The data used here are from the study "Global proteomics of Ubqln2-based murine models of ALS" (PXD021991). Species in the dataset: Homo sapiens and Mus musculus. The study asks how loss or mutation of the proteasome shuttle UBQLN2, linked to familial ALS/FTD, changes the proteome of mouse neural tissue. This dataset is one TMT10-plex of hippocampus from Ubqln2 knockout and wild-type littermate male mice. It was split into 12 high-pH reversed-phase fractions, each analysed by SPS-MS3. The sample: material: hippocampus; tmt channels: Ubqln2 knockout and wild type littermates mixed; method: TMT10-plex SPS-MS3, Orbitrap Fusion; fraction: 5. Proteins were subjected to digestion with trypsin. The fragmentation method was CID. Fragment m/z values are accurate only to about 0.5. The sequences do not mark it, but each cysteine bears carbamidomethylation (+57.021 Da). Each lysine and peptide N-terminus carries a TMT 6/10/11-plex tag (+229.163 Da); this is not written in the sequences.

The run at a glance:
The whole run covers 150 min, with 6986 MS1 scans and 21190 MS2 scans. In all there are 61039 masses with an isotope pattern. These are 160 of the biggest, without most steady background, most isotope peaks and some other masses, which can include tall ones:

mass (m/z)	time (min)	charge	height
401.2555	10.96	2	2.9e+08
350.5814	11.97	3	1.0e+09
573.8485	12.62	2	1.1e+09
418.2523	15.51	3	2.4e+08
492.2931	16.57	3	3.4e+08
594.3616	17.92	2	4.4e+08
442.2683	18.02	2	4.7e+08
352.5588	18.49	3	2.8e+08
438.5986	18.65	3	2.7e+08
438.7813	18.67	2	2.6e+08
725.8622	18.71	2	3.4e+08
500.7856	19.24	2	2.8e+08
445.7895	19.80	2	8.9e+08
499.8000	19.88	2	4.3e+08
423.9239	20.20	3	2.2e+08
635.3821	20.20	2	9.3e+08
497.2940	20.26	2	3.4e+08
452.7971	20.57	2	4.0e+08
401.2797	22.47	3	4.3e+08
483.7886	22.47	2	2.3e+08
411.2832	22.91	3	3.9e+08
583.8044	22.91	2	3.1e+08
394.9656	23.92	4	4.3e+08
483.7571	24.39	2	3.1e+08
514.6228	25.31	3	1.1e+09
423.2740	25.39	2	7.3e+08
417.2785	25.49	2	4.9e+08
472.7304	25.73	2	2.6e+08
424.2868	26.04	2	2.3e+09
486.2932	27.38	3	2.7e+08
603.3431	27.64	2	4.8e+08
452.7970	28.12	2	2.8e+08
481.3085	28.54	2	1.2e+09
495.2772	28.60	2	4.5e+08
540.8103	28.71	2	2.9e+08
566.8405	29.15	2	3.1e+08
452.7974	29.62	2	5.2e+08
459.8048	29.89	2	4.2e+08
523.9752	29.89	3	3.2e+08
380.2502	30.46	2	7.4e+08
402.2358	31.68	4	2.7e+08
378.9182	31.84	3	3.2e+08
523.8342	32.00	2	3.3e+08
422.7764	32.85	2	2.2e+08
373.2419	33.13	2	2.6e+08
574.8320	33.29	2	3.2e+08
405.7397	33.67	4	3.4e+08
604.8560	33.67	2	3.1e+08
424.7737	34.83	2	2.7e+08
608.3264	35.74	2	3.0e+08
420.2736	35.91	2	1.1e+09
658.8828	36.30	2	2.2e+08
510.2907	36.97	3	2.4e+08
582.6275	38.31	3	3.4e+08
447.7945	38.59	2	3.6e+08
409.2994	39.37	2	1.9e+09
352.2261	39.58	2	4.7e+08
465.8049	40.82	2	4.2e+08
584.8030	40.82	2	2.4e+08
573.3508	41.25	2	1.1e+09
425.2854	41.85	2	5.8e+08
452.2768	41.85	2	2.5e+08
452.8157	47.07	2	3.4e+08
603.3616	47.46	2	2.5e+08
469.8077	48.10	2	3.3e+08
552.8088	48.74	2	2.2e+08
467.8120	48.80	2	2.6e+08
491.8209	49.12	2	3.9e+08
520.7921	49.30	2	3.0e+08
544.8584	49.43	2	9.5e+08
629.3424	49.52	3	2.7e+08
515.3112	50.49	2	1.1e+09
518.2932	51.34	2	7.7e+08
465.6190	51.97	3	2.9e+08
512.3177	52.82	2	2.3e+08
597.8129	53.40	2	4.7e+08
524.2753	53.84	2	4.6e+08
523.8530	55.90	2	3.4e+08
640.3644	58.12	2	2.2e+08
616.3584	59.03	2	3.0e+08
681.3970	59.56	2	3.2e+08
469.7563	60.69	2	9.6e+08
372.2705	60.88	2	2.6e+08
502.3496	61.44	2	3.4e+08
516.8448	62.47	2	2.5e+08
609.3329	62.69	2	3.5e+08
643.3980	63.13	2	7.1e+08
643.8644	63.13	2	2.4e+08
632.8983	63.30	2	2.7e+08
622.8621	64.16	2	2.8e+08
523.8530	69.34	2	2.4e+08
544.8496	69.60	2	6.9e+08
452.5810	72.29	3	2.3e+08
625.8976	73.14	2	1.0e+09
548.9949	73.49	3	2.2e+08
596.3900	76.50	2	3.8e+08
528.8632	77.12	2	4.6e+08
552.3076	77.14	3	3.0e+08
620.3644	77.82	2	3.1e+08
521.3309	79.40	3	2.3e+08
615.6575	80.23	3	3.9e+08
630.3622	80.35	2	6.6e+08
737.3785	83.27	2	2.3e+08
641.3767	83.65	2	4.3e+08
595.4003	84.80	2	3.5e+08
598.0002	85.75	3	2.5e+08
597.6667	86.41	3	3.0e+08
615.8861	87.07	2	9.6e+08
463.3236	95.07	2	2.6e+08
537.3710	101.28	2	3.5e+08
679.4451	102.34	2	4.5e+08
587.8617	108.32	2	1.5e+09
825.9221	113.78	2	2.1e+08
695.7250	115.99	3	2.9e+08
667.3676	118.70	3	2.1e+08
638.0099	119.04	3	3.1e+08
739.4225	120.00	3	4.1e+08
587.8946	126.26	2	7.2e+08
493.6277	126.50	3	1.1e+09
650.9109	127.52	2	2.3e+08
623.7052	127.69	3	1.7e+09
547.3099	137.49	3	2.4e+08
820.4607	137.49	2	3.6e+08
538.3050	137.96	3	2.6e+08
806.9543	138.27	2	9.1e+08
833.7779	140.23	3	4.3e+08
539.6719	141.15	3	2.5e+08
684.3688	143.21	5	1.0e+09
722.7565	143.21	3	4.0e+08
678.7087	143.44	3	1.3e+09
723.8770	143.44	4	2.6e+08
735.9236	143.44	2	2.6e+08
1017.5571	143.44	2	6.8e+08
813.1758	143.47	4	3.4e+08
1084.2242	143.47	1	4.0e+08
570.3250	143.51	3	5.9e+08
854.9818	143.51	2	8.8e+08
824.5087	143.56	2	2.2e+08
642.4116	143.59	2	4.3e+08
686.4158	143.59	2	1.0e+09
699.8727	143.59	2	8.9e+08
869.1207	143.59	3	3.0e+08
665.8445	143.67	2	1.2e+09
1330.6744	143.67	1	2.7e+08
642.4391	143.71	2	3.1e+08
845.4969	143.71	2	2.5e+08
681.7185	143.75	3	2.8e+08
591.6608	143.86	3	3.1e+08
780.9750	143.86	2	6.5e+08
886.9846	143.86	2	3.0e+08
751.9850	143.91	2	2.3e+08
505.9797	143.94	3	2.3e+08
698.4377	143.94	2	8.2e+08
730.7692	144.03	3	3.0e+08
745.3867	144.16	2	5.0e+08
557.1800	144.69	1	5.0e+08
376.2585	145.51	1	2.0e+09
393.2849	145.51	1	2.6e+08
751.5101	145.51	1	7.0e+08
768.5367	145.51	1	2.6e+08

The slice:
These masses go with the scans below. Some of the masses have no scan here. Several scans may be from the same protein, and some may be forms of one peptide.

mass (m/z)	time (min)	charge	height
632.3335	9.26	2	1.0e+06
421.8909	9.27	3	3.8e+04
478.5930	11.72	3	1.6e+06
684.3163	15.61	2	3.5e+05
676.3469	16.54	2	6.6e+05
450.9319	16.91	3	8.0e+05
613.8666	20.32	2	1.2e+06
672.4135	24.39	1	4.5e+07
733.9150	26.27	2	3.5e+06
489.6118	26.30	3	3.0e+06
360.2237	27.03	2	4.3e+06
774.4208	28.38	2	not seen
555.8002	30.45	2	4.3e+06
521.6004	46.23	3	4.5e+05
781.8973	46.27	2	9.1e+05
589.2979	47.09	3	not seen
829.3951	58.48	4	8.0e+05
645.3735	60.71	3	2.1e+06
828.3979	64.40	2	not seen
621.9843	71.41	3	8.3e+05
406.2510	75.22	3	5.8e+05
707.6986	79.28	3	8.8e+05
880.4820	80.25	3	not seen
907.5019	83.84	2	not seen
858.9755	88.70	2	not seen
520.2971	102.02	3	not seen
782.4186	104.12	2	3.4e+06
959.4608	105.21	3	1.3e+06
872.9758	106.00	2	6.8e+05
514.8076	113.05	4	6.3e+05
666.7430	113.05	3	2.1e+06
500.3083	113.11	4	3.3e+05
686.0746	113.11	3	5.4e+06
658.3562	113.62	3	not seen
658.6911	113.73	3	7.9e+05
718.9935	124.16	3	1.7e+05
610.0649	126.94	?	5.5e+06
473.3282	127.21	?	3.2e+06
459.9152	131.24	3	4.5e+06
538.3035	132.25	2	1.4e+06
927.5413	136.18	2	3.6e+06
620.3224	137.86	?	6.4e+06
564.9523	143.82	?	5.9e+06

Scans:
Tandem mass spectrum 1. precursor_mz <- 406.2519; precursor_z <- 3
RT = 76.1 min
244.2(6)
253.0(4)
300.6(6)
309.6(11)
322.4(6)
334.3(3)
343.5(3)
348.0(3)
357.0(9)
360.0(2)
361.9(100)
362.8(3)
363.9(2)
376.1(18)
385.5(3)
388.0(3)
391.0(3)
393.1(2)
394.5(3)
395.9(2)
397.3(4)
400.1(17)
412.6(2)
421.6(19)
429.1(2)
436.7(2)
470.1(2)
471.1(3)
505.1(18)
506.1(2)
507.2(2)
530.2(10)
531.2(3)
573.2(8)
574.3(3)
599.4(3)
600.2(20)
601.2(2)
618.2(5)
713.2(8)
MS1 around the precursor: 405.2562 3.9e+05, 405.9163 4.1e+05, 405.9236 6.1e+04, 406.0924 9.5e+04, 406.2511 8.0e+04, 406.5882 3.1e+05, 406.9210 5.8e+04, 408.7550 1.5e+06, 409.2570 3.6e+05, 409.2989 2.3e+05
Peak labels: y1 (376.1); y3 (618.2); y3++ (309.6); b3 (471.1); b4 (599.4); b5 (713.2); b5++ (357.0); y3-H2O (600.2); b6++ or y5-NH3++ (421.6); precursor-H2O+++ (400.1); y3-H2O isotope (601.2)
Possible peptides:
  GALQNQK: high
Source protein: Glutamate receptor ionotropic, NMDA 1 (Grin1, P35438)

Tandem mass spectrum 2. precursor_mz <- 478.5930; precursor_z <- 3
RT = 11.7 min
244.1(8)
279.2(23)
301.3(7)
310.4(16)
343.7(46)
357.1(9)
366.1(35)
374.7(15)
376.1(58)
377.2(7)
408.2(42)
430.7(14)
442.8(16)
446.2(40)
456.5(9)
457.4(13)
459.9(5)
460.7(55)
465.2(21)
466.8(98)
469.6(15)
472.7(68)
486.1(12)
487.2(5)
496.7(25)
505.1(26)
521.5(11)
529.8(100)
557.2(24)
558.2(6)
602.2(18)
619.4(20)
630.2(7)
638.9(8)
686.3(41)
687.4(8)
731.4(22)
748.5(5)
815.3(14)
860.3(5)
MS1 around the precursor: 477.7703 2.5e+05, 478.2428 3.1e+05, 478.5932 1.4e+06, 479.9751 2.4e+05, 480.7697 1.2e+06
Peak labels: y1 (376.1); y2 (505.1); y4++ (374.7); b2 (486.1); b3 (557.2); b3++ (279.2); b4 (686.3); b4++ (343.7); b5 (815.3); b5++ (408.2); b6++ (465.2); b7++ (529.8); y3-NH3 (602.2); y5-NH3 (860.3); precursor-H2O+++ (472.7); y1 isotope (377.2); b3 isotope (558.2); b4 isotope (687.4)
Possible peptides:
  QQAEENEK: very high
Source protein: Raftlin (Rftn1, Q6A0D4)

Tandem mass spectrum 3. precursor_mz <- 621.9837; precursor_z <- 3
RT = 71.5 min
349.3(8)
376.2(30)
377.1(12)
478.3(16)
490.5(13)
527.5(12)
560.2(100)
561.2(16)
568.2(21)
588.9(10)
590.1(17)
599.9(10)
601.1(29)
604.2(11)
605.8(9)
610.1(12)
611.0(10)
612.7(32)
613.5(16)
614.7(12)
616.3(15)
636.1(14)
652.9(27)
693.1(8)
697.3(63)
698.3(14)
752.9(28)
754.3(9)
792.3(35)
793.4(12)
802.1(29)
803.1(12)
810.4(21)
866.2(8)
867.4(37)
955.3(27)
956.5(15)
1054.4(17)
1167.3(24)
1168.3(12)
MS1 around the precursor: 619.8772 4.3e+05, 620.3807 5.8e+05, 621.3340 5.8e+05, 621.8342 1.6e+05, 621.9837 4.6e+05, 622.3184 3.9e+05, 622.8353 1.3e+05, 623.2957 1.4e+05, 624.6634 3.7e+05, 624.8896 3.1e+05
Peak labels: y4 (560.2); y5 (697.3); y5++ (349.3); y6 (810.4); b3 (636.1); b4 (693.1); b5 (792.3); b6 (955.3); b6++ (478.3); b7 (1054.4); b7++ (527.5); b8 (1167.3); b9++ (652.9); y4 isotope (561.2); y5 isotope (698.3); b5 isotope (793.4); b6 isotope (956.5); b8 isotope (1168.3)
Possible peptides:
  YQDGVYVLHPQCR: very high
Source protein: Protein SERAC1 (Serac1, Q3U213)

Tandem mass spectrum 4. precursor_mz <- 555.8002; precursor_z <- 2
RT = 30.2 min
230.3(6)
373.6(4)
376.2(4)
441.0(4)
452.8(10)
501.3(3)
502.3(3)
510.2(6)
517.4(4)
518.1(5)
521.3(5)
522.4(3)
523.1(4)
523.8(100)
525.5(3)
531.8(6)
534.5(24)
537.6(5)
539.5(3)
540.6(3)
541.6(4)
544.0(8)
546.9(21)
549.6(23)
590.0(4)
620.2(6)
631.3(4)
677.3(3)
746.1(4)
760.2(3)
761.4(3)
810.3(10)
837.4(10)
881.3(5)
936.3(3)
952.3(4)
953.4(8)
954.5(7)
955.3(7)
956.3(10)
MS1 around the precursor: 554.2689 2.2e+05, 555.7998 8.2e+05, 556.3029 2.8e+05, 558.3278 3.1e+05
Peak labels: y7 (810.3); b3 (521.3); b4 (620.2); b5 (677.3); b6 (837.4); b7 (936.3); precursor-H2O++ (546.9)
Possible peptides:
  AGYVGCVR: high
Source protein: Neurexin-2 (Nrxn2, E9Q7X7)

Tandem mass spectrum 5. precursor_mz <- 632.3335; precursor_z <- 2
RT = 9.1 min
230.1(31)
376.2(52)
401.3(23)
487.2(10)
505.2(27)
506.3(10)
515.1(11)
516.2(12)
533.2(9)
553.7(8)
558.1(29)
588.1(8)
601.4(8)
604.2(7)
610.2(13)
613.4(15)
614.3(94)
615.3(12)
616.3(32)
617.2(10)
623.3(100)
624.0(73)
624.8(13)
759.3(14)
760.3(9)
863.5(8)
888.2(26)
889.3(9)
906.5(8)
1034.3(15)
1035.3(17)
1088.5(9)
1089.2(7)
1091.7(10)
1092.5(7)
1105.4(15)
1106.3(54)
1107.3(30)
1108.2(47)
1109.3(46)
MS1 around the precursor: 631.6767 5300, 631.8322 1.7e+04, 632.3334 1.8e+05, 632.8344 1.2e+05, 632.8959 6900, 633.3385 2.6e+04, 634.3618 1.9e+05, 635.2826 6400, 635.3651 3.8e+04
Peak labels: y1 (376.2); y2 (505.2); y5 (863.5); b2 (401.3); b3 (515.1); b5 (759.3); b6 (888.2); y3-H2O (616.3); a3 or y2-H2O (487.2); precursor-H2O++ (623.3); y2 isotope (506.3); y3-H2O isotope (617.2); b6 isotope (889.3)
Possible peptides:
  GNNDEEK: high
Source protein: Inositol 1,4,5-trisphosphate receptor 1 (Itpr1, A0A1D5RLA1)

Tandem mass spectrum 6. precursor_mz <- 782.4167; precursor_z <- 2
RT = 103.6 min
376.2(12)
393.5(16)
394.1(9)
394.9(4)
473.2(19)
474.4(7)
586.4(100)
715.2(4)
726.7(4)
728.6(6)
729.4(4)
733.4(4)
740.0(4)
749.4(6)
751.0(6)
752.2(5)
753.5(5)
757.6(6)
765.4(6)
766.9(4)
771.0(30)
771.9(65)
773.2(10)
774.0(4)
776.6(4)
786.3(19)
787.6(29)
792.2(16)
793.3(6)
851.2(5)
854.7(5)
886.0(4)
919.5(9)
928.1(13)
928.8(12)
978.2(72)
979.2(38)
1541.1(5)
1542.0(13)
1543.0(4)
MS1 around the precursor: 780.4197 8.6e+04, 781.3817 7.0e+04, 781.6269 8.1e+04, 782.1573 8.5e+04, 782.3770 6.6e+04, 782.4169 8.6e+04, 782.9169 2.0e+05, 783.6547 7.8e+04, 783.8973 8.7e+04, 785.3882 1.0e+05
Peak labels: y1 (376.2); y3 (586.4); b4 (792.2); b6 (978.2); b2-H2O (473.2); precursor-H2O++ (773.2); b4 isotope (793.3); b6 isotope (979.2)
Possible peptides:
  TCWDADPLK: high
Source protein: Mast/stem cell growth factor receptor Kit (Kit, P05532)

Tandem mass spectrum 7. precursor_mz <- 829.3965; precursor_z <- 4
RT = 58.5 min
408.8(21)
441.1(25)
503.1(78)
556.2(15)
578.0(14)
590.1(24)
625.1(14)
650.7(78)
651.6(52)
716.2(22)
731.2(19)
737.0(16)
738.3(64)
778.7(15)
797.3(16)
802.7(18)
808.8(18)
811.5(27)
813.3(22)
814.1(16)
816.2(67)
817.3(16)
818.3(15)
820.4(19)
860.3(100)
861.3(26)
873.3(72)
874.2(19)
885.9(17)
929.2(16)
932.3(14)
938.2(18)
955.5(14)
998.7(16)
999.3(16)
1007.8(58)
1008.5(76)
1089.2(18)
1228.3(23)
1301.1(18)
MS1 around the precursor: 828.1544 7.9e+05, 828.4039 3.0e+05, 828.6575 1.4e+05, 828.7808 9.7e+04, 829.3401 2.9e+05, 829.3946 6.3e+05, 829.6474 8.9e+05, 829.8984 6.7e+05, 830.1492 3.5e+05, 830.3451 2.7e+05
Peak labels: y5 (503.1); y6 (590.1); y8 (816.2); y8++ (408.8); y9 (873.3); y11 (1089.2); y22++ (1007.8); y26++ (1228.3); b5 (731.2); b6 (860.3); b10++ (650.7); b16++ (885.9); b17++ (929.2); y8 isotope (817.3); b6 isotope (861.3); y9 isotope (874.2)
Possible peptides:
  ANSTQEPSQQPASSGASPLSASEGPESPGSSR: high
Source protein: PDZ and LIM domain protein 5 (Pdlim5, Q8CI51)

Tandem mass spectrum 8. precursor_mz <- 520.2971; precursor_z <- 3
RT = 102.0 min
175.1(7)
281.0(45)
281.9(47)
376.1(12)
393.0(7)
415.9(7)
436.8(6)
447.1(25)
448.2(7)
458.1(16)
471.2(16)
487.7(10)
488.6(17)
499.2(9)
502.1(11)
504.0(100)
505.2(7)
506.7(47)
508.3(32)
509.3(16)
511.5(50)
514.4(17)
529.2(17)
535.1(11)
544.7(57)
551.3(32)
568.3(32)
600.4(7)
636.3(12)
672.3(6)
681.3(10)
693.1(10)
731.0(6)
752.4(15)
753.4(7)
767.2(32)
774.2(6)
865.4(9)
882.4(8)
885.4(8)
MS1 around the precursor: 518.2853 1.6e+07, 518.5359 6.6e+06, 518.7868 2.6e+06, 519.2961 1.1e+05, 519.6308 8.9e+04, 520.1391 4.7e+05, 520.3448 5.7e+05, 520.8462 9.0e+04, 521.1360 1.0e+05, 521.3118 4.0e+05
Peak labels: y1 (175.1); y4 (458.1); y5 (529.2); y6 (600.4); y8 (774.2); y11++ (508.3); b5 (672.3); b7++ (436.8); b10++ (551.3); b12++ (636.3); b13++ (693.1); y11-H2O++ (499.2); b6-H2O (767.2); b8-H2O++ (471.2); b9-H2O++ (506.7); precursor-H2O+++ (514.4)
Possible peptides:
  AENAGLSSAAGLLR: very high
Source protein: Transcription factor JunB (Junb, P09450)

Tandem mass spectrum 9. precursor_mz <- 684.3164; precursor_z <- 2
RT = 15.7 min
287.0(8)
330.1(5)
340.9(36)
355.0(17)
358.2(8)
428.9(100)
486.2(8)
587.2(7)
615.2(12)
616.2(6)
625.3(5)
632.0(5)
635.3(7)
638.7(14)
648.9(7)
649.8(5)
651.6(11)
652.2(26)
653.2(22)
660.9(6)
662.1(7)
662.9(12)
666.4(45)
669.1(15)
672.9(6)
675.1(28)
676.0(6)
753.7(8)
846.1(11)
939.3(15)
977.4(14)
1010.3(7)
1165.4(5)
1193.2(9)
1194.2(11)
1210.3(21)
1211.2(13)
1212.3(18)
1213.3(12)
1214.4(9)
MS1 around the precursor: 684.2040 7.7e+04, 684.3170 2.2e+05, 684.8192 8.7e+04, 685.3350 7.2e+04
Peak labels: y8 (939.3); y9 (1010.3); b2 (358.2); b3 (428.9); b4 (486.2); b5 (615.2); b7 (846.1); b8 (977.4); b10 (1193.2); a2 (330.1); a5 (587.2); a10 (1165.4); precursor-H2O++ (675.1); b5 isotope (616.2)
Possible peptides:
  GAAGECAMSER: very high
Source protein: BTB/POZ domain-containing protein KCTD3 (Kctd3, Q8BFX3)

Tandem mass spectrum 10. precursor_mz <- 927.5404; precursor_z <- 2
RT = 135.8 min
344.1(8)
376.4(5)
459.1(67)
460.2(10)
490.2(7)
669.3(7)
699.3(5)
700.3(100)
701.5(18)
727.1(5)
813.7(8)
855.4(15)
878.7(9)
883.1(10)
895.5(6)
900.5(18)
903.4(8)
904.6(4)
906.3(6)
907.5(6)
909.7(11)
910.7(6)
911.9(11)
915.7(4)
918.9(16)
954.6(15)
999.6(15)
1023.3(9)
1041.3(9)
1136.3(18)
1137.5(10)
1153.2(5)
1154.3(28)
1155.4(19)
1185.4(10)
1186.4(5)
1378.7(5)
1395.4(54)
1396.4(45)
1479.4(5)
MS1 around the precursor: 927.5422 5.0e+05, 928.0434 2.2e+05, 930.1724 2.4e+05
Peak labels: y1 (376.4); y2 (490.2); y4 (700.3); y5 (813.7); y6 (900.5); y7 (999.6); y9 (1185.4); y11 (1395.4); b1 (344.1); b2 (459.1); b4 (669.3); b6 (855.4); b7 (954.6); b8 (1041.3); b9 (1154.3); y11-NH3 (1378.7); b8-H2O (1023.3); b9-H2O (1136.3); b2 isotope (460.2); b9 isotope (1155.4); y9 isotope (1186.4); y11 isotope (1396.4)
Possible peptides:
  NDPIGEVSIPLNK: very high
Source protein: Synaptotagmin-7 (Syt7, A0A498WGM0)

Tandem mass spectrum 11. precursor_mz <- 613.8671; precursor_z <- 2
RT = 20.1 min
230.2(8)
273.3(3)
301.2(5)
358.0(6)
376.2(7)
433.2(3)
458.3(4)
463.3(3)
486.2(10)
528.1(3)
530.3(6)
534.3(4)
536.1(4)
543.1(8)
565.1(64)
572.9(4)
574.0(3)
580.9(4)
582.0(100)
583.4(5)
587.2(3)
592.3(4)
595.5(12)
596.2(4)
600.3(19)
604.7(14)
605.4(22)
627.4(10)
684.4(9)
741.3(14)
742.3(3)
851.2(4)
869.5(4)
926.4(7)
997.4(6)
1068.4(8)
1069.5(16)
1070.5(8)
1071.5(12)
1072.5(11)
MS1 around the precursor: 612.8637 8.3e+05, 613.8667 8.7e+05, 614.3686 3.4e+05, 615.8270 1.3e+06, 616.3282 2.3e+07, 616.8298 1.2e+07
Peak labels: y1 (376.2); y2 (433.2); y3 (530.3); y4 (627.4); y5 (684.4); y6 (741.3); y7 (869.5); y8 (926.4); b1 (301.2); b3 (486.2); b4 (543.1); b5 (600.3); b8 (851.2); a3 (458.3); precursor-H2O++ (604.7); y6 isotope (742.3)
Possible peptides:
  AGQGGPPGK: very high
Source protein: Ribosomal RNA processing protein 1 homolog A (Rrp1, P56183)

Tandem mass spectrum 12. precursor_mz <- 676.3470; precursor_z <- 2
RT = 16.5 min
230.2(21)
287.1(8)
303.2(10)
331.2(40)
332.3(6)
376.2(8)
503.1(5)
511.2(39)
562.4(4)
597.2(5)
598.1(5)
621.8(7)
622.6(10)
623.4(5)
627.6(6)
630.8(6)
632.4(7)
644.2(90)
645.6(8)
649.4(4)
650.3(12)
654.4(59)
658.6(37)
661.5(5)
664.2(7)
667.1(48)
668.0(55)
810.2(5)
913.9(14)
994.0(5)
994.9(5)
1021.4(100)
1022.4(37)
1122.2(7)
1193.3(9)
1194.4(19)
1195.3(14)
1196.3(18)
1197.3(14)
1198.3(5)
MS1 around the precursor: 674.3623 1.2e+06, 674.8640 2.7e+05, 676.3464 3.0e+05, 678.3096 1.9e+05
Peak labels: y1 (376.2); y3 (650.3); y4 (810.2); y6 (1021.4); y6++ (511.2); b1 (331.2); y3-H2O (632.4); a1 (303.2); precursor-H2O++ (667.1); y6 isotope (1022.4)
Possible peptides:
  TPNCNCK: high
Source protein: Folliculin-interacting protein 1 (Fnip1, Q68FD7)

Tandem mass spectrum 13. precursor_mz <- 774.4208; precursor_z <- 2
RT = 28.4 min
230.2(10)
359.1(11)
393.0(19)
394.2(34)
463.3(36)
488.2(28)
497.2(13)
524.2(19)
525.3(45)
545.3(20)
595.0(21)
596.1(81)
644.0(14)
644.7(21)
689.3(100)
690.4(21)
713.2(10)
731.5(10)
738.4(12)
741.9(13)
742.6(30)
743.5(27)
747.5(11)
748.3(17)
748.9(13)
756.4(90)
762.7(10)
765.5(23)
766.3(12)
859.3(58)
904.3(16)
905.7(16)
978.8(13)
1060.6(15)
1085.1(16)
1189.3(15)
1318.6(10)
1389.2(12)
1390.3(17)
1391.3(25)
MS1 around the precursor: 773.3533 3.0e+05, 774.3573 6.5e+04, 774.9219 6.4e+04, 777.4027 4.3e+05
Peak labels: y2 (463.3); y4 (689.3); y6 (904.3); y8 (1060.6); b1 (359.1); b2 (488.2); b3 (545.3); b5 (731.5); b6 (859.3); b5-H2O (713.2); precursor-H2O++ (765.5); y4 isotope (690.4)
Possible peptides:
  EEGVSQPESK: very high
Source protein: AT-rich interactive domain-containing protein 1B (Arid1b, E9Q4N7)

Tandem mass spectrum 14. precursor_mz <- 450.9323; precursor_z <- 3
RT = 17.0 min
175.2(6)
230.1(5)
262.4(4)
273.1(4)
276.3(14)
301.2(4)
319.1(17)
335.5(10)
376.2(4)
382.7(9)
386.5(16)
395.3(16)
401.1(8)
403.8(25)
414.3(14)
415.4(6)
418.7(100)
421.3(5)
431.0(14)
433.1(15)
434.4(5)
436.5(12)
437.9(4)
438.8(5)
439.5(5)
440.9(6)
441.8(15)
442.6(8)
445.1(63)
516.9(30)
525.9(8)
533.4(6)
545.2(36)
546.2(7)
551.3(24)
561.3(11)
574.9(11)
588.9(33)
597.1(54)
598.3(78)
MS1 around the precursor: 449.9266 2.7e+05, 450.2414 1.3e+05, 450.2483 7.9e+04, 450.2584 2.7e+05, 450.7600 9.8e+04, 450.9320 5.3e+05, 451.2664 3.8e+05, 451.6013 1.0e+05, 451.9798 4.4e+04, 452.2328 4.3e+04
Peak labels: y1 (175.2); y3 (319.1); y5 (545.2); y9++ (525.9); b2 (414.3); b3 (551.3); b3++ (276.3); b5++ (403.8); b9++ (588.9); b3-H2O (533.4); b7++ or y9-H2O++ (516.9); precursor-H2O+++ (445.1); y5 isotope (546.2)
Possible peptides:
  ALHVRPESGR: very high
Source protein: Autophagy-related protein 2 homolog B (Atg2b, Q80XK6)

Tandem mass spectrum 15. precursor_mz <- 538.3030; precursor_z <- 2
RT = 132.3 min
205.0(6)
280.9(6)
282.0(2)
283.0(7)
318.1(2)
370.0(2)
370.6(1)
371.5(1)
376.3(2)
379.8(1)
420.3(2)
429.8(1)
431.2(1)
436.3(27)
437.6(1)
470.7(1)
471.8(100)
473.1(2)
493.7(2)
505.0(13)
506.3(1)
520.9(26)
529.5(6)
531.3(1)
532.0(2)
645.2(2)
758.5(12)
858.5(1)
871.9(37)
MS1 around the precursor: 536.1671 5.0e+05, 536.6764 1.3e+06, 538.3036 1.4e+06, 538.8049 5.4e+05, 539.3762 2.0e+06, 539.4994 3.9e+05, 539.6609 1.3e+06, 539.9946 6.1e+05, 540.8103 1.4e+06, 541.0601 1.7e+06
Peak labels: nothing assigned
Possible peptides: unknown

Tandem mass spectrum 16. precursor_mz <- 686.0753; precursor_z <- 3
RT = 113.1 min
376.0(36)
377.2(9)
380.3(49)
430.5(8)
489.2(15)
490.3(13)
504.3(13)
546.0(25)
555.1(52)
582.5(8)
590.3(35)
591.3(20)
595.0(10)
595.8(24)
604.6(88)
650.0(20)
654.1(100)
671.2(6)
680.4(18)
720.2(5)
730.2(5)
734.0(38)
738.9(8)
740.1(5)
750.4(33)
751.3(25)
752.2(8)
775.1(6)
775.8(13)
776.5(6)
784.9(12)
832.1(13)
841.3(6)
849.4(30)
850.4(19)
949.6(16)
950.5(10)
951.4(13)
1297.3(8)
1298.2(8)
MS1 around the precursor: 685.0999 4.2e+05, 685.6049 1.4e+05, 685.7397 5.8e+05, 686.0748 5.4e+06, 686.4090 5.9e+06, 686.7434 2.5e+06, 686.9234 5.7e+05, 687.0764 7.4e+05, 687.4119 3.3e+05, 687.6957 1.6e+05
Peak labels: y2 (489.2); y3 (590.3); y4 (750.4); y5 (849.4); b3++ (380.3); b5++ (504.3); b6++ (555.1); b7++ (604.6); b8++ (654.1); b9++ (734.0); b10++ (784.9); b11++ (841.3); b6-H2O++ (546.0); b11-H2O++ (832.1); y1 or y4++ (376.0); b7-NH3++ or b7-H2O++ (595.8); b10-NH3++ or b10-H2O++ (775.8); y5 isotope (850.4)
Possible peptides:
  KGDTFTVVCTIK: very high
Source protein: Mast/stem cell growth factor receptor Kit (Kit, P05532)

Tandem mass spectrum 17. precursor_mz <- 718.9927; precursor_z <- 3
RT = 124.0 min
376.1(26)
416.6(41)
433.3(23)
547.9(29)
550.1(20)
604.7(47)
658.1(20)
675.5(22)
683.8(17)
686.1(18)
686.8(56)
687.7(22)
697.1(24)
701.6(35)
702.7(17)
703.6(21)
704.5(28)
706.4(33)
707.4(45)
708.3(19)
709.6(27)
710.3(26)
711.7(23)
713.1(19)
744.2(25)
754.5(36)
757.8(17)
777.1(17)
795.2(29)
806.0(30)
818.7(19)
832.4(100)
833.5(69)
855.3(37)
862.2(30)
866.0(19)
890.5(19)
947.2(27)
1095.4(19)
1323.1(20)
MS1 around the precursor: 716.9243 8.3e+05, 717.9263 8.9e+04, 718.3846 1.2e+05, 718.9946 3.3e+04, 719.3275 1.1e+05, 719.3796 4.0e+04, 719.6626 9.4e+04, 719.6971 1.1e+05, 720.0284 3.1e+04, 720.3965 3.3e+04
Peak labels: y4 (550.1); y7 (832.4); y7++ (416.6); y8 (947.2); y11++ (675.5); y14++ (862.2); b7 (1095.4); b8++ (604.7); b4-NH3 (658.1); b10-H2O++ (701.6); precursor-H2O+++ (713.1); y7 isotope (833.5)
Possible peptides:
  SDNEMCELDPGQFIDR: high
Source protein: Prospero homeobox protein 1 (Prox1, P48437)

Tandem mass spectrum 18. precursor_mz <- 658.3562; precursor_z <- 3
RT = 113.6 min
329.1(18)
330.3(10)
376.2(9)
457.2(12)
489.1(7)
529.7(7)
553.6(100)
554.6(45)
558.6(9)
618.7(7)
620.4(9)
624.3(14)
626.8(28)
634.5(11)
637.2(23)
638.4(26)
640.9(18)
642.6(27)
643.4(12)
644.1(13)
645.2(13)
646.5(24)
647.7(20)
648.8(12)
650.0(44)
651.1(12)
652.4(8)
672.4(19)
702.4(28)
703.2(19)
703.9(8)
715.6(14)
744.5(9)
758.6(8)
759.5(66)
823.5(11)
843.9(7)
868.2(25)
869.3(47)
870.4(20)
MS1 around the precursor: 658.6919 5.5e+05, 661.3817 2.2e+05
Peak labels: nothing assigned
Possible peptides: unidentified

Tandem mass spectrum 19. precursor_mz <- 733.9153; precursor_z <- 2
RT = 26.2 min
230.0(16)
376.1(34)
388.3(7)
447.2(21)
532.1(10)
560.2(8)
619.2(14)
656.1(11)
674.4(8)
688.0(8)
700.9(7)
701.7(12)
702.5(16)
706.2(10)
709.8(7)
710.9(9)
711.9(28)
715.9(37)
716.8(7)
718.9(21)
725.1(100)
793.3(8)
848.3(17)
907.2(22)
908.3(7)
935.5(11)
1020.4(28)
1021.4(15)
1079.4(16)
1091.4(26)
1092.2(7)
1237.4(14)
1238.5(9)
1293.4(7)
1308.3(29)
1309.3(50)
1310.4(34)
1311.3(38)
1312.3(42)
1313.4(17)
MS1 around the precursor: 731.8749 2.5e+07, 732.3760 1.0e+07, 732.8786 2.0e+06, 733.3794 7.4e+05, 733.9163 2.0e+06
Peak labels: y1 (376.1); y2 (447.2); y3 (560.2); y4 (674.4); y6 (848.3); y7 (935.5); y9 (1079.4); b2 (388.3); b4 (532.1); b5 (619.2); b6 (706.2); b7 (793.3); b8 (907.2); b9 (1020.4); b10 (1091.4); precursor-H2O++ (725.1); b8 isotope (908.3); b9 isotope (1021.4); b10 isotope (1092.2)
Possible peptides:
  GTGSSSSNLAK: very high
Source protein: RIKEN cDNA D430041D05 gene (D430041D05Rik, A0A2R8VKG2)

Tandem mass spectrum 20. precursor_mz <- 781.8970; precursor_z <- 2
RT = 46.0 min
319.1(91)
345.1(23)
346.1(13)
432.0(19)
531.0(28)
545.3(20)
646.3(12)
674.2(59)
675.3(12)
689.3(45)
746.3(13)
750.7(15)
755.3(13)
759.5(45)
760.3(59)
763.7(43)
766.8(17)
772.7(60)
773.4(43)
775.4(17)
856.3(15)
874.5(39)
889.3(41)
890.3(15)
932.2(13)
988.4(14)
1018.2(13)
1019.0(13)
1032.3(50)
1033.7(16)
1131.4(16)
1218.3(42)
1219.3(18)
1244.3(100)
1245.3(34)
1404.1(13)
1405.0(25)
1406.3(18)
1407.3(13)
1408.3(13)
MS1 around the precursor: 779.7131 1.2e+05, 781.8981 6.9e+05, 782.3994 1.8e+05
Peak labels: y3 (319.1); y5 (531.0); y7 (689.3); y9 (889.3); y10 (1018.2); y11 (1131.4); y12 (1218.3); b1 (345.1); b2 (432.0); b3 (545.3); b4 (674.2); b5 (775.4); b6 (874.5); b8 (1032.3); b10 (1244.3); b6-H2O (856.3); a4 (646.3); precursor-H2O++ (772.7); b4 isotope (675.3); y9 isotope (890.3); y12 isotope (1219.3); b10 isotope (1245.3)
Possible peptides:
  N[Deamidated]SLETVGTPDSGR: very high
Source protein: Synaptotagmin-7 (Syt7, A0A498WGM0)

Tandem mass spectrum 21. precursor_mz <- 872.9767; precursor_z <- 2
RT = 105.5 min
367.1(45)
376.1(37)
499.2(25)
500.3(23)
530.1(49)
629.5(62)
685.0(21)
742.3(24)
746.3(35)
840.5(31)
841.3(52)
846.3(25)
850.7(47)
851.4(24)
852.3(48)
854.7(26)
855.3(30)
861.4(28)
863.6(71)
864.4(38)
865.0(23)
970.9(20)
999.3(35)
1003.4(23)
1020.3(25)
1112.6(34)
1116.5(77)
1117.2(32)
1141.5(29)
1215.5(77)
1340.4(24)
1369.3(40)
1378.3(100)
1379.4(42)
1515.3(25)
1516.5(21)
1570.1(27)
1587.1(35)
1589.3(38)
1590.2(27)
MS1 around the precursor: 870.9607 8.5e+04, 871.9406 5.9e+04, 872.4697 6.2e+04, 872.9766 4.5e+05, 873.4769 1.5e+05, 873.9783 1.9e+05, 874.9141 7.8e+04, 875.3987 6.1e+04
Peak labels: y6 (746.3); y8 (1003.4); y9 (1116.5); y10 (1215.5); y11 (1378.3); b1 (367.1); b2 (530.1); b3 (629.5); b4 (742.3); b6 (999.3); b7 (1112.6); b9 (1340.4); b5-H2O (852.3); precursor-H2O++ (863.6); y11 isotope (1379.4)
Possible peptides:
  HYVLQELVETER: very high
Source protein: Triple functional domain protein (Trio, Q0KL02)

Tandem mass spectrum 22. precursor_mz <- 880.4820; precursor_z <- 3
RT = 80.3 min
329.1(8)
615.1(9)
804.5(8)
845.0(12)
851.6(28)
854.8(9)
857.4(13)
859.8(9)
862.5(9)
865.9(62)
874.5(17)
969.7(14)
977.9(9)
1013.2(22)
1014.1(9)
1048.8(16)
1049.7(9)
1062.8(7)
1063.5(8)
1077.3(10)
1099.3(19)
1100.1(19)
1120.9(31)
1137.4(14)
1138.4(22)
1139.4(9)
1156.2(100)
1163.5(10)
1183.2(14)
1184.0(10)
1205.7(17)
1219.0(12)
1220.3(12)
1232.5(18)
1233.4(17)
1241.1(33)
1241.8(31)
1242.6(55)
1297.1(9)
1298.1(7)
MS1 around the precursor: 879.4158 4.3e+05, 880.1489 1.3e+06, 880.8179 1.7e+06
Peak labels: nothing assigned
Possible peptides: unknown

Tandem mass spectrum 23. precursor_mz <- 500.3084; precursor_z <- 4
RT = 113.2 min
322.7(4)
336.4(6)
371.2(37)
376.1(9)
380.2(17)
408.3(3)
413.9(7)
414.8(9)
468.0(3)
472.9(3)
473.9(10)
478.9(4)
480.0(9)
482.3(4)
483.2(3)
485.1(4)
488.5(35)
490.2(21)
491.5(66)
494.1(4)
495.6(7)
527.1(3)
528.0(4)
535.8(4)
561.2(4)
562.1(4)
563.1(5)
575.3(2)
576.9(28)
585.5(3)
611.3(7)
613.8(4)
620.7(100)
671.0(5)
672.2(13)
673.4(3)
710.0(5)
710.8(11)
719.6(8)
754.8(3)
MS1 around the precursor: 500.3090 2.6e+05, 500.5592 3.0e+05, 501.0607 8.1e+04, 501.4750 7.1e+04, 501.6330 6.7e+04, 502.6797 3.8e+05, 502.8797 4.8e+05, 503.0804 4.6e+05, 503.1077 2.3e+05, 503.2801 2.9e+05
Peak labels: y1 (376.1); y2 (490.2); y3 (561.2); y5++ (380.2); b9++ (576.9); b10++ (620.7); b12++ (719.6); b12-H2O++ or b12-NH3++ (710.8)
Possible peptides:
  REAALILGVSPTANK: high
Source protein: Mitochondrial import inner membrane translocase subunit TIM14 (Dnajc19, Q9CQV7)

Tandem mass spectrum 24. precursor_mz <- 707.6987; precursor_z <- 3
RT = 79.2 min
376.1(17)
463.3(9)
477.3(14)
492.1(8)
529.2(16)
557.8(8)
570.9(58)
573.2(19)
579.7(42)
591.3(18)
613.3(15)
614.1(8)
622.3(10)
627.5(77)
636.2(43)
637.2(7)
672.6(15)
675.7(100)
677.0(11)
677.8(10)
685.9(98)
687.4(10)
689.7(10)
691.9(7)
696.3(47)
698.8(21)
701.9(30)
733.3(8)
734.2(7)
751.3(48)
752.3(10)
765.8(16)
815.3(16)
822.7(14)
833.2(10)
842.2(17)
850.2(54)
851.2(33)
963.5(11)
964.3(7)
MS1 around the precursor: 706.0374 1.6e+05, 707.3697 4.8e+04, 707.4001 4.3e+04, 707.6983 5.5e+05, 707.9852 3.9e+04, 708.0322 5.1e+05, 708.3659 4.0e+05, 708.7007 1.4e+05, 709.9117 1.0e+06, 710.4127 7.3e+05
Peak labels: y2 (477.3); y3 (591.3); y4 (751.3); y5 (850.2); y6 (963.5); y13++ (815.3); b2 (492.1); b8++ (529.2); b9++ (579.7); b10++ (636.2); b11++ (685.9); b12++ (765.8); b13++ (822.7); y4-H2O (733.3); b7-H2O++ (463.3); b9-H2O++ (570.9); b10-H2O++ (627.5); b11-H2O++ (677.0); y1 or y4++ (376.1); precursor-H2O+++ (701.9); y4 isotope (752.3); y5 isotope (851.2); y6 isotope (964.3)
Possible peptides:
  FN[Deamidated]AHGDANTIVCNTK: high
  FNAHGDAN[Deamidated]TIVCNTK: very low
The fragments leave the site open.
Source protein: Galectin-1 (Lgals1, P16045)

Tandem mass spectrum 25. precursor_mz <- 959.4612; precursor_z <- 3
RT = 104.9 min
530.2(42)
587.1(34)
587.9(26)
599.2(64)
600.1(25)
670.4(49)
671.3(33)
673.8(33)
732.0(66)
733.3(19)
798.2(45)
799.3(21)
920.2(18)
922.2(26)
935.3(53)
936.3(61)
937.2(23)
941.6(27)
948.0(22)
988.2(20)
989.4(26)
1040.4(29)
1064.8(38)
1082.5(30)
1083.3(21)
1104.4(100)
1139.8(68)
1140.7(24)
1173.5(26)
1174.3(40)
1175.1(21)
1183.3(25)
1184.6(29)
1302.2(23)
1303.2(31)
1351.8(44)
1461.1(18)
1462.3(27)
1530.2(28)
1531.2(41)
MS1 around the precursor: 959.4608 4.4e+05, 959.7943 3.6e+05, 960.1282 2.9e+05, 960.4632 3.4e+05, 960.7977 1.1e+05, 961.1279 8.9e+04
Peak labels: y5 (599.2); y6 (670.4); y7 (798.2); y8 (935.3); y9 (1082.5); y10 (1183.3); y11++ (673.8); y21++ (1174.3); b3 (530.2); b5 (732.0); b8 (988.2); b10 (1173.5); b17++ (1040.4); b18++ (1104.4); b19++ (1139.8); b22++ (1302.2); b23++ (1351.8); y5 isotope (600.1); y7 isotope (799.3); y9 isotope (1083.3)
Possible peptides:
  ANDSDQGANAEIDYTFHQAPEVVR: very high
Source protein: Protocadherin 1 (Pcdh1, Q8CFX3)

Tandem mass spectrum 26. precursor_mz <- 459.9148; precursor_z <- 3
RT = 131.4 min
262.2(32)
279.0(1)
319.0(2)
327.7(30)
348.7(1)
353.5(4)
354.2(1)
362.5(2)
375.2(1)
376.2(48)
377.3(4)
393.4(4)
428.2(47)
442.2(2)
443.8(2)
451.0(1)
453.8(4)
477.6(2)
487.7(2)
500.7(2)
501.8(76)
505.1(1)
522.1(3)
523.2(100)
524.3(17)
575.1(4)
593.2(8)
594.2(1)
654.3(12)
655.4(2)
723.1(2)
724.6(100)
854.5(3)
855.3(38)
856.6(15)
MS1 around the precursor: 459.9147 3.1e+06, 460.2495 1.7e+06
Peak labels: y1 (376.2); y2 (523.2); y2++ (262.2); y3 (654.3); y3++ (327.7); y4++ (393.4); b3 (593.2); b4++ (362.5); b5 (855.3); b5++ (428.2); b6++ (501.8); b3-H2O (575.1); b4-H2O++ (353.5); precursor-H2O+++ (453.8); y1 isotope (377.3); y2 isotope (524.3); b3 isotope (594.2); y3 isotope (655.4)
Possible peptides:
  EFSMMFK: high
Source protein: Spectrin alpha chain, non-erythrocytic 1 (Sptan1, P16546)

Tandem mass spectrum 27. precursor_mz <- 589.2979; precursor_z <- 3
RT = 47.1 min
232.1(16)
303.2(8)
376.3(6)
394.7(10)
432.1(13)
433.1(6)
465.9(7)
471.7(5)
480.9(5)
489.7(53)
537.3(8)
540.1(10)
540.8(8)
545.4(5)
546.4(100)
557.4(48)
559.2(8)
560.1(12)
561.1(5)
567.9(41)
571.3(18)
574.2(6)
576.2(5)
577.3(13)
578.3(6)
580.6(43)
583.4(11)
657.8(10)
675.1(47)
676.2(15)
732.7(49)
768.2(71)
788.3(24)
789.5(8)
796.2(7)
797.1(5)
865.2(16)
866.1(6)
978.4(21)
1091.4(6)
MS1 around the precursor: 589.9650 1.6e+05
Peak labels: y2 (232.1); y3 (303.2); y4 (432.1); y5 (560.1); y6 (675.1); y7 (788.3); y7++ (394.7); b4 (576.2); b7 (865.2); b8 (978.4); b8++ (489.7); b9 (1091.4); b9++ (546.4); b12++ (732.7); b13++ (768.2); b14++ (796.2); b8-H2O++ (480.9); b9-H2O++ (537.3); precursor-H2O+++ (583.4); y5 isotope (561.1); y6 isotope (676.2); y7 isotope (789.5); b7 isotope (866.1)
Possible peptides:
  GSTTSSDLIDQEAGR: very high
Source protein: Synaptotagmin-like protein 5 (Sytl5, Q80T23)

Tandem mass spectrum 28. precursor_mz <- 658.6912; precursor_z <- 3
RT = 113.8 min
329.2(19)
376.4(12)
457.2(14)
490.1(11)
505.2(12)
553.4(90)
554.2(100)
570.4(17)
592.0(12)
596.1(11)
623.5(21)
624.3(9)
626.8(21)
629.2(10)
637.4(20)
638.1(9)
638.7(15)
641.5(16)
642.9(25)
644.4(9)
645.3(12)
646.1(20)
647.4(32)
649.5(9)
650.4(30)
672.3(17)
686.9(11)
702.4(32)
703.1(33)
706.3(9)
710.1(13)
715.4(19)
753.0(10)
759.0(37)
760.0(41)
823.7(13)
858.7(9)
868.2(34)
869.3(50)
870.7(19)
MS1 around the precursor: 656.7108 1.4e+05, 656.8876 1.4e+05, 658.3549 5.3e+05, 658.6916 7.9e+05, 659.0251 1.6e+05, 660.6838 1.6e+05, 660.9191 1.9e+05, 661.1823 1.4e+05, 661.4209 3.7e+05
Peak labels: y3 (329.2); y4 (457.2); y5 (570.4); y9++ (505.2); y10++ (553.4); y12++ (637.4); b6 (868.2); b10++ (646.1); b12++ (759.0); b11++ or y13++ (702.4)
Possible peptides:
  EPDEPAPPEVLLQPGR isolated at M+1: very high
Source protein: DENN domain-containing protein 11 (Dennd11, Q3UHG7)

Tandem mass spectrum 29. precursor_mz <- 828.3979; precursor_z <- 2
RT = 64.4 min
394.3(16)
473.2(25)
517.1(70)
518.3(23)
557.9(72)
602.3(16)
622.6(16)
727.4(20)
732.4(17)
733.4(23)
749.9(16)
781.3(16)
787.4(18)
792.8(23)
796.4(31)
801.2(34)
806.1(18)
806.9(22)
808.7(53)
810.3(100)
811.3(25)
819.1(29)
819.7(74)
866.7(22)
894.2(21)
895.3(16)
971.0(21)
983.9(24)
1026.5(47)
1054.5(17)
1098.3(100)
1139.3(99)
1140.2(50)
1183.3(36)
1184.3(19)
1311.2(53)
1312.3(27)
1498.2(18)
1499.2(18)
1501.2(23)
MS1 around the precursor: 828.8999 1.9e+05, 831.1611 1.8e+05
Peak labels: y4 (473.2); y8 (1026.5); y9 (1139.3); y11 (1311.2); b3 (517.1); b6 (894.2); b7 (1054.5); b8 (1183.3); y5 or a4 (602.3); precursor-H2O++ (819.7); b3 isotope (518.3); y9 isotope (1140.2); b8 isotope (1184.3); y11 isotope (1312.3)
Possible peptides:
  DGDITYCELNAR: very high
Source protein: Neurexin-2 (Nrxn2, E9Q7X7)

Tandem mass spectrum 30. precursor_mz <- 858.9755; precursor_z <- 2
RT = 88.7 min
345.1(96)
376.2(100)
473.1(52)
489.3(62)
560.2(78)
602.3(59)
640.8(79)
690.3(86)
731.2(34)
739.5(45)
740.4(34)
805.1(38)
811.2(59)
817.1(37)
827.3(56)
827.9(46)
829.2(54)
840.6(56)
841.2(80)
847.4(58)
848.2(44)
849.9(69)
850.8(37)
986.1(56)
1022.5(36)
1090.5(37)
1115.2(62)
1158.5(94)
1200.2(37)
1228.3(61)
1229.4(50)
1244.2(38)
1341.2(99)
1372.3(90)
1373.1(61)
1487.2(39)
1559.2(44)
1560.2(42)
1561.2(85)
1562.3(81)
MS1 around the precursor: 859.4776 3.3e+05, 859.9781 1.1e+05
Peak labels: y1 (376.2); y2 (489.3); y3 (602.3); y4 (731.2); y7 (1090.5); y11 (1372.3); b1 (345.1); b3 (473.1); b8 (986.1); b9 (1115.2); b10 (1228.3); precursor-H2O++ (849.9); b10 isotope (1229.4)
Possible peptides:
  DAGGPTEEELLK: very high
Source protein: BTB/POZ domain-containing protein KCTD3 (Kctd3, Q8BFX3)

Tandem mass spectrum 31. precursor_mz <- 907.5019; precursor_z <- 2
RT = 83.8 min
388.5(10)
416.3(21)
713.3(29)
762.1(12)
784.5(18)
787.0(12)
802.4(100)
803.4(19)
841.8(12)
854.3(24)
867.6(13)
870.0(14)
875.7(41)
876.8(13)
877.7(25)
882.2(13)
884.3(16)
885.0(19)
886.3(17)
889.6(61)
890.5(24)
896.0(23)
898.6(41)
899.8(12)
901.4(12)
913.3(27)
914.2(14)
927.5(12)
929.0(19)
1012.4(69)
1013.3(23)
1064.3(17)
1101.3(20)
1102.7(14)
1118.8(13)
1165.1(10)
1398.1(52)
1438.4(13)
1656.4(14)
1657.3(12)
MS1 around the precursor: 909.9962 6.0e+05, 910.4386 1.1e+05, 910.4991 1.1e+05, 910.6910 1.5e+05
Peak labels: y5 (802.4); y6 (901.4); b2 (416.3); b5 (713.3); b7 (913.3); b8 (1012.4); b6 or y5-H2O (784.5); precursor-H2O++ (898.6); y5 isotope (803.4); b7 isotope (914.2); b8 isotope (1013.3)
Possible peptides:
  GEPAEAEVPSEIK: very high
Source protein: FK506-binding protein 15 (Fkbp15, Q6P9Q6)

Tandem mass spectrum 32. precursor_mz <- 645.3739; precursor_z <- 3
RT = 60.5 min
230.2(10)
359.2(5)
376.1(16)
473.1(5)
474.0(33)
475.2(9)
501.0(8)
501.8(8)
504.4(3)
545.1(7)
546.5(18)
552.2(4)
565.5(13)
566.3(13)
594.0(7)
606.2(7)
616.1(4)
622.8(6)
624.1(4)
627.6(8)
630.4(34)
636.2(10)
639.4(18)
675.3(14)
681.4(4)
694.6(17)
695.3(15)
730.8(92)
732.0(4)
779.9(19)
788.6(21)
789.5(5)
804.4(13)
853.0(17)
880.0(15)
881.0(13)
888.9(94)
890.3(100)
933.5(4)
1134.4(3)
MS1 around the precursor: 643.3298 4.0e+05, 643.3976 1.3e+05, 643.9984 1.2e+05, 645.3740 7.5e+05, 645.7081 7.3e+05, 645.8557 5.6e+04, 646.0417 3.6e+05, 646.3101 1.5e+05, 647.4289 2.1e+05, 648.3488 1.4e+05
Peak labels: y1 (376.1); y2 (475.2); y4 (675.3); y5 (804.4); y6 (933.5); y10++ (788.6); b2 (474.0); b3 (545.1); b5++ (501.8); b6++ (566.3); b7++ (630.4); b8++ (694.6); b10++ (779.9); y9++ or b9++ (730.8); precursor-H2O+++ (639.4)
Possible peptides:
  EDAVKEEEAVK: very high
Source protein: Cell cycle and apoptosis regulator protein 2 (Ccar2, Q8VDP4)

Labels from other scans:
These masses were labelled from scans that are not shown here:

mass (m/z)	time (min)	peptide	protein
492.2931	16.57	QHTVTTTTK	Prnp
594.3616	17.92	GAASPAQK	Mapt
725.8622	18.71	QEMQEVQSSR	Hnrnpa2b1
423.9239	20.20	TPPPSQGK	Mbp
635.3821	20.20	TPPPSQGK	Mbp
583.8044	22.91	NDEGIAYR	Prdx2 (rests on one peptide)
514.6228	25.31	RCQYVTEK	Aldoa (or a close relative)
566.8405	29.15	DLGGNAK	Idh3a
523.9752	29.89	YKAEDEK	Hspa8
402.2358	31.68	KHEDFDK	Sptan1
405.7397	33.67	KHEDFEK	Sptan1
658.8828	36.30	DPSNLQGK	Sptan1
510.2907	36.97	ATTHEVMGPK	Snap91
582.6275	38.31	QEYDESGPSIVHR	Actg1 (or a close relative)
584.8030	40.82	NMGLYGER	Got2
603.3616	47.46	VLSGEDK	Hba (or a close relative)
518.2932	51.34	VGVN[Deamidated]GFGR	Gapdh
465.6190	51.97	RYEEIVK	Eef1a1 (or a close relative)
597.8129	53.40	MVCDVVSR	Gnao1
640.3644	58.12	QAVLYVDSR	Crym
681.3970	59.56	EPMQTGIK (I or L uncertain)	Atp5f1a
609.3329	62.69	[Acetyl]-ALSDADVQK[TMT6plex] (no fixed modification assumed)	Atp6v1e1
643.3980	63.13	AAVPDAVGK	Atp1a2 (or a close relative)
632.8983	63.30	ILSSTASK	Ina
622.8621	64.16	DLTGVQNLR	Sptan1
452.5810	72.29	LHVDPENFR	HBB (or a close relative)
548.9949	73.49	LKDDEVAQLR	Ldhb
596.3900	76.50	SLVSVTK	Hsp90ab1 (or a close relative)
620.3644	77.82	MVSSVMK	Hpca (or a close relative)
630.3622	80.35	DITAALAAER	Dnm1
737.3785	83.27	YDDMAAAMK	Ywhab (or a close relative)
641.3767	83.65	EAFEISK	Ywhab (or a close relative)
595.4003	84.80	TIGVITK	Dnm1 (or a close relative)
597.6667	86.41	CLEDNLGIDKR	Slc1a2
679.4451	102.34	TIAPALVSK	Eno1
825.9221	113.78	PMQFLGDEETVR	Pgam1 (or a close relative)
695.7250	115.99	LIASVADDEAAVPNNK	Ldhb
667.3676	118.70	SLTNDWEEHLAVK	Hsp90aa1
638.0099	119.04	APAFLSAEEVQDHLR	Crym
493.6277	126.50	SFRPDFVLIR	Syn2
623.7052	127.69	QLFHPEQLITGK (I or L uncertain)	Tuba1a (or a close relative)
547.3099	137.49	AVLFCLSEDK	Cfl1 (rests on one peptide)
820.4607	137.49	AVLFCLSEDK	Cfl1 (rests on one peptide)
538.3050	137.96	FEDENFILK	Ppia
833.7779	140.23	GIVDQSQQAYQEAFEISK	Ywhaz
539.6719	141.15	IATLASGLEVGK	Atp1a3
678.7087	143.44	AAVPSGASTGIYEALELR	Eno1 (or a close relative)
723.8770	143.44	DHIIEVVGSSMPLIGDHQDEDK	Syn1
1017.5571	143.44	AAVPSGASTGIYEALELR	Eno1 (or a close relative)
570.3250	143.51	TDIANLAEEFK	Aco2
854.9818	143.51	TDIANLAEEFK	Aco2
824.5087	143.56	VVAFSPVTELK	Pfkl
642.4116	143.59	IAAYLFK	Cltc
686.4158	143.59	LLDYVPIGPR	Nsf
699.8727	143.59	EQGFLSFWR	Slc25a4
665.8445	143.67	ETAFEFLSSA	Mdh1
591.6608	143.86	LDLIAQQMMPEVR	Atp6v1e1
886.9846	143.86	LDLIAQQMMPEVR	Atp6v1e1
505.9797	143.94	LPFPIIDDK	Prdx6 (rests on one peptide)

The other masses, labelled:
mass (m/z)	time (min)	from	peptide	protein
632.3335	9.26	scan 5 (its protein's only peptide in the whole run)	GNNDEEK	Itpr1 (rests on one peptide)
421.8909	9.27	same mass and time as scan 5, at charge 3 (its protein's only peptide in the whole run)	GNNDEEK	Itpr1 (rests on one peptide)
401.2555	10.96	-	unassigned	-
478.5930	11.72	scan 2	QQAEENEK	Rftn1
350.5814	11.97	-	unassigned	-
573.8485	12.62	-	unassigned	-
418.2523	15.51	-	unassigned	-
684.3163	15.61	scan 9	GAAGECAMSER	Kctd3
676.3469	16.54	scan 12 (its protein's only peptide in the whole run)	TPNCNCK	Fnip1 (rests on one peptide)
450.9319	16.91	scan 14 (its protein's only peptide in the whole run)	ALHVRPESGR	Atg2b (rests on one peptide)
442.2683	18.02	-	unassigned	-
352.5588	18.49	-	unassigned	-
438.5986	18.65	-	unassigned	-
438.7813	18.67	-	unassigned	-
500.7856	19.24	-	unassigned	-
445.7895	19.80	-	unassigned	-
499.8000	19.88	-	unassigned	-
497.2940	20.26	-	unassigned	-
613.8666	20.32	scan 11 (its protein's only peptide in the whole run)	AGQGGPPGK	Rrp1 (rests on one peptide)
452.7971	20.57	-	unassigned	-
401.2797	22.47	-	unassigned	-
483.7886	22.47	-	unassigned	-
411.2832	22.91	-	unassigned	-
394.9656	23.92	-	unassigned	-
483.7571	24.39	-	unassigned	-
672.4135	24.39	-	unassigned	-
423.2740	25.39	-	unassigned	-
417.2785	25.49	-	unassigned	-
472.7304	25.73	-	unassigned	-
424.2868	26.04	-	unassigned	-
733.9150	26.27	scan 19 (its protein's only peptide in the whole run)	GTGSSSSNLAK	RIKEN cDNA D430041D05 gene (A0A2R8VKG2) (rests on one peptide)
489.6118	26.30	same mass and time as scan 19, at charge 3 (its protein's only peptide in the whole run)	GTGSSSSNLAK	RIKEN cDNA D430041D05 gene (A0A2R8VKG2) (rests on one peptide)
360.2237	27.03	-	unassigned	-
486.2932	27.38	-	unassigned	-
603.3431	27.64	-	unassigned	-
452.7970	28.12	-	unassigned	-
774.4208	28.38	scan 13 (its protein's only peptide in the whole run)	EEGVSQPESK	Arid1b (rests on one peptide)
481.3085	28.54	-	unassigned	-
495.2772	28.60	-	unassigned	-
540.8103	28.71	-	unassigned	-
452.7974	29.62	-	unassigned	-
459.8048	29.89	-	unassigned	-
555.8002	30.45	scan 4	AGYVGCVR	Nrxn2
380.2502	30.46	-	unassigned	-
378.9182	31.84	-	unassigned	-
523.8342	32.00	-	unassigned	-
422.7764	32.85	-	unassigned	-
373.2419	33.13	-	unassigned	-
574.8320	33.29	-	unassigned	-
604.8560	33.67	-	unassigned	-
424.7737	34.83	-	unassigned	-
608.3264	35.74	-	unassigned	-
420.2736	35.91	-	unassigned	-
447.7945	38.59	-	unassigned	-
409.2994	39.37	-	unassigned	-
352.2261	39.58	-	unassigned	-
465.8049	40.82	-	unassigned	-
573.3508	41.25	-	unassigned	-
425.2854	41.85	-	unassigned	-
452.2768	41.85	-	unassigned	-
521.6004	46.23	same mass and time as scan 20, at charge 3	N[Deamidated]SLETVGTPDSGR	Syt7
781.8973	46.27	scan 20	N[Deamidated]SLETVGTPDSGR	Syt7
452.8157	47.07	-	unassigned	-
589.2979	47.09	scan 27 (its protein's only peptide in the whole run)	GSTTSSDLIDQEAGR	Sytl5 (rests on one peptide)
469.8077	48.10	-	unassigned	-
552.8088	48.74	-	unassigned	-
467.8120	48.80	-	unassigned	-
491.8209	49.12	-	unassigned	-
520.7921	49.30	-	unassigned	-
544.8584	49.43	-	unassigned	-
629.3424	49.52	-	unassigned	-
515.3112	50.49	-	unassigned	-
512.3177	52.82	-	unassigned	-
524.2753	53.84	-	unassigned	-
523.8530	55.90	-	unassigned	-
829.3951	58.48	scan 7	ANSTQEPSQQPASSGASPLSASEGPESPGSSR	Pdlim5
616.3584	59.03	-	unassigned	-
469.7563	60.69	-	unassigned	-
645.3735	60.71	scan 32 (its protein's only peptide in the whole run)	EDAVKEEEAVK	Ccar2 (rests on one peptide)
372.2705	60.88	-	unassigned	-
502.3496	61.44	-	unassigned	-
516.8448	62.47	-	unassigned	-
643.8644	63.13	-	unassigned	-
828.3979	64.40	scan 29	DGDITYCELNAR	Nrxn2
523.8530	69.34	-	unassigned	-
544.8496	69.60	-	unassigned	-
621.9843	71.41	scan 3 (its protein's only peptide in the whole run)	YQDGVYVLHPQCR	Serac1 (rests on one peptide)
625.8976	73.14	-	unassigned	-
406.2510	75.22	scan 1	GALQNQK	Grin1
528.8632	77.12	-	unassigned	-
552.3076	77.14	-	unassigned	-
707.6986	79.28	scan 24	FN[Deamidated]AHGDANTIVCNTK (site uncertain)	Lgals1
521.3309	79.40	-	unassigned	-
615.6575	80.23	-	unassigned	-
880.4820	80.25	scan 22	unassigned	-
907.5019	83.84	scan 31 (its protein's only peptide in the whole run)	GEPAEAEVPSEIK	Fkbp15 (rests on one peptide)
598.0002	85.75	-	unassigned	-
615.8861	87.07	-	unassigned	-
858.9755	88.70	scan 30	DAGGPTEEELLK	Kctd3
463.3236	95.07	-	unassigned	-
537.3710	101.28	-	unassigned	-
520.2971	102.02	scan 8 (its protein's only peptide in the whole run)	AENAGLSSAAGLLR	Junb (rests on one peptide)
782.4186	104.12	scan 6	TCWDADPLK	Kit
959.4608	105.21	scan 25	ANDSDQGANAEIDYTFHQAPEVVR	Pcdh1
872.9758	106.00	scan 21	HYVLQELVETER	Trio
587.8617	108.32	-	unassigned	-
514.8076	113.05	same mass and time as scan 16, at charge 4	KGDTFTVVCTIK	Kit
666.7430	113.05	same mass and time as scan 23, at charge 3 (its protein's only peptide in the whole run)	REAALILGVSPTANK	Dnajc19 (rests on one peptide)
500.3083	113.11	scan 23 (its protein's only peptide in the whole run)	REAALILGVSPTANK	Dnajc19 (rests on one peptide)
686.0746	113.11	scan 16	KGDTFTVVCTIK	Kit
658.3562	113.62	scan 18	unassigned	-
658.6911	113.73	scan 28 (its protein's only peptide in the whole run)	EPDEPAPPEVLLQPGR isolated at M+1	Dennd11 (rests on one peptide)
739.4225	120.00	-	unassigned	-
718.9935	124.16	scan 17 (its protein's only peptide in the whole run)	SDNEMCELDPGQFIDR	Prox1 (rests on one peptide)
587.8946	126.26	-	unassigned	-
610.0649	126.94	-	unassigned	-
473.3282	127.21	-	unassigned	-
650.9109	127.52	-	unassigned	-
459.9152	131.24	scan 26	EFSMMFK	Sptan1
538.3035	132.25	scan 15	unassigned	-
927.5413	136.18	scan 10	NDPIGEVSIPLNK	Syt7
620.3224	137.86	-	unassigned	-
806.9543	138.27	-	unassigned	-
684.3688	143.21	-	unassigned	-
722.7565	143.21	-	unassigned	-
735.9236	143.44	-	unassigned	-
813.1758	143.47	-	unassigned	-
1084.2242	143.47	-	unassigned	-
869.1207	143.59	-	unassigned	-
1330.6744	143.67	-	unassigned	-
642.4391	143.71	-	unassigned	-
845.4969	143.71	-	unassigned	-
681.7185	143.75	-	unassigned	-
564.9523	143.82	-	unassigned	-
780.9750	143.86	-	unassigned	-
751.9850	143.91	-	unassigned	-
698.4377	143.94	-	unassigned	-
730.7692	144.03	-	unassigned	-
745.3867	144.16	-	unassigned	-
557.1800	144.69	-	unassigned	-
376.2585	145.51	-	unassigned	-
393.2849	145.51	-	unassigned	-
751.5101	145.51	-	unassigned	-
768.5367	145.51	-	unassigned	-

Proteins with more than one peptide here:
- Scans 4 and 29: 2 peptides of Neurexin-2 (Nrxn2, E9Q7X7). These scans cover residues 652-659 and 898-909 of its 1710 residues.
- Scans 6 and 16: 2 peptides of Mast/stem cell growth factor receptor Kit (Kit, P05532). These scans cover residues 226-237 and 907-915 of its 979 residues.
- Scans 9 and 30: 2 peptides of BTB/POZ domain-containing protein KCTD3 (Kctd3, Q8BFX3). These scans cover residues 584-595 and 700-710 of its 815 residues.
- Scans 10 and 20: 2 peptides of Synaptotagmin-7 (Syt7, A0A498WGM0). These scans cover residues 51-63 and 516-528 of its 687 residues.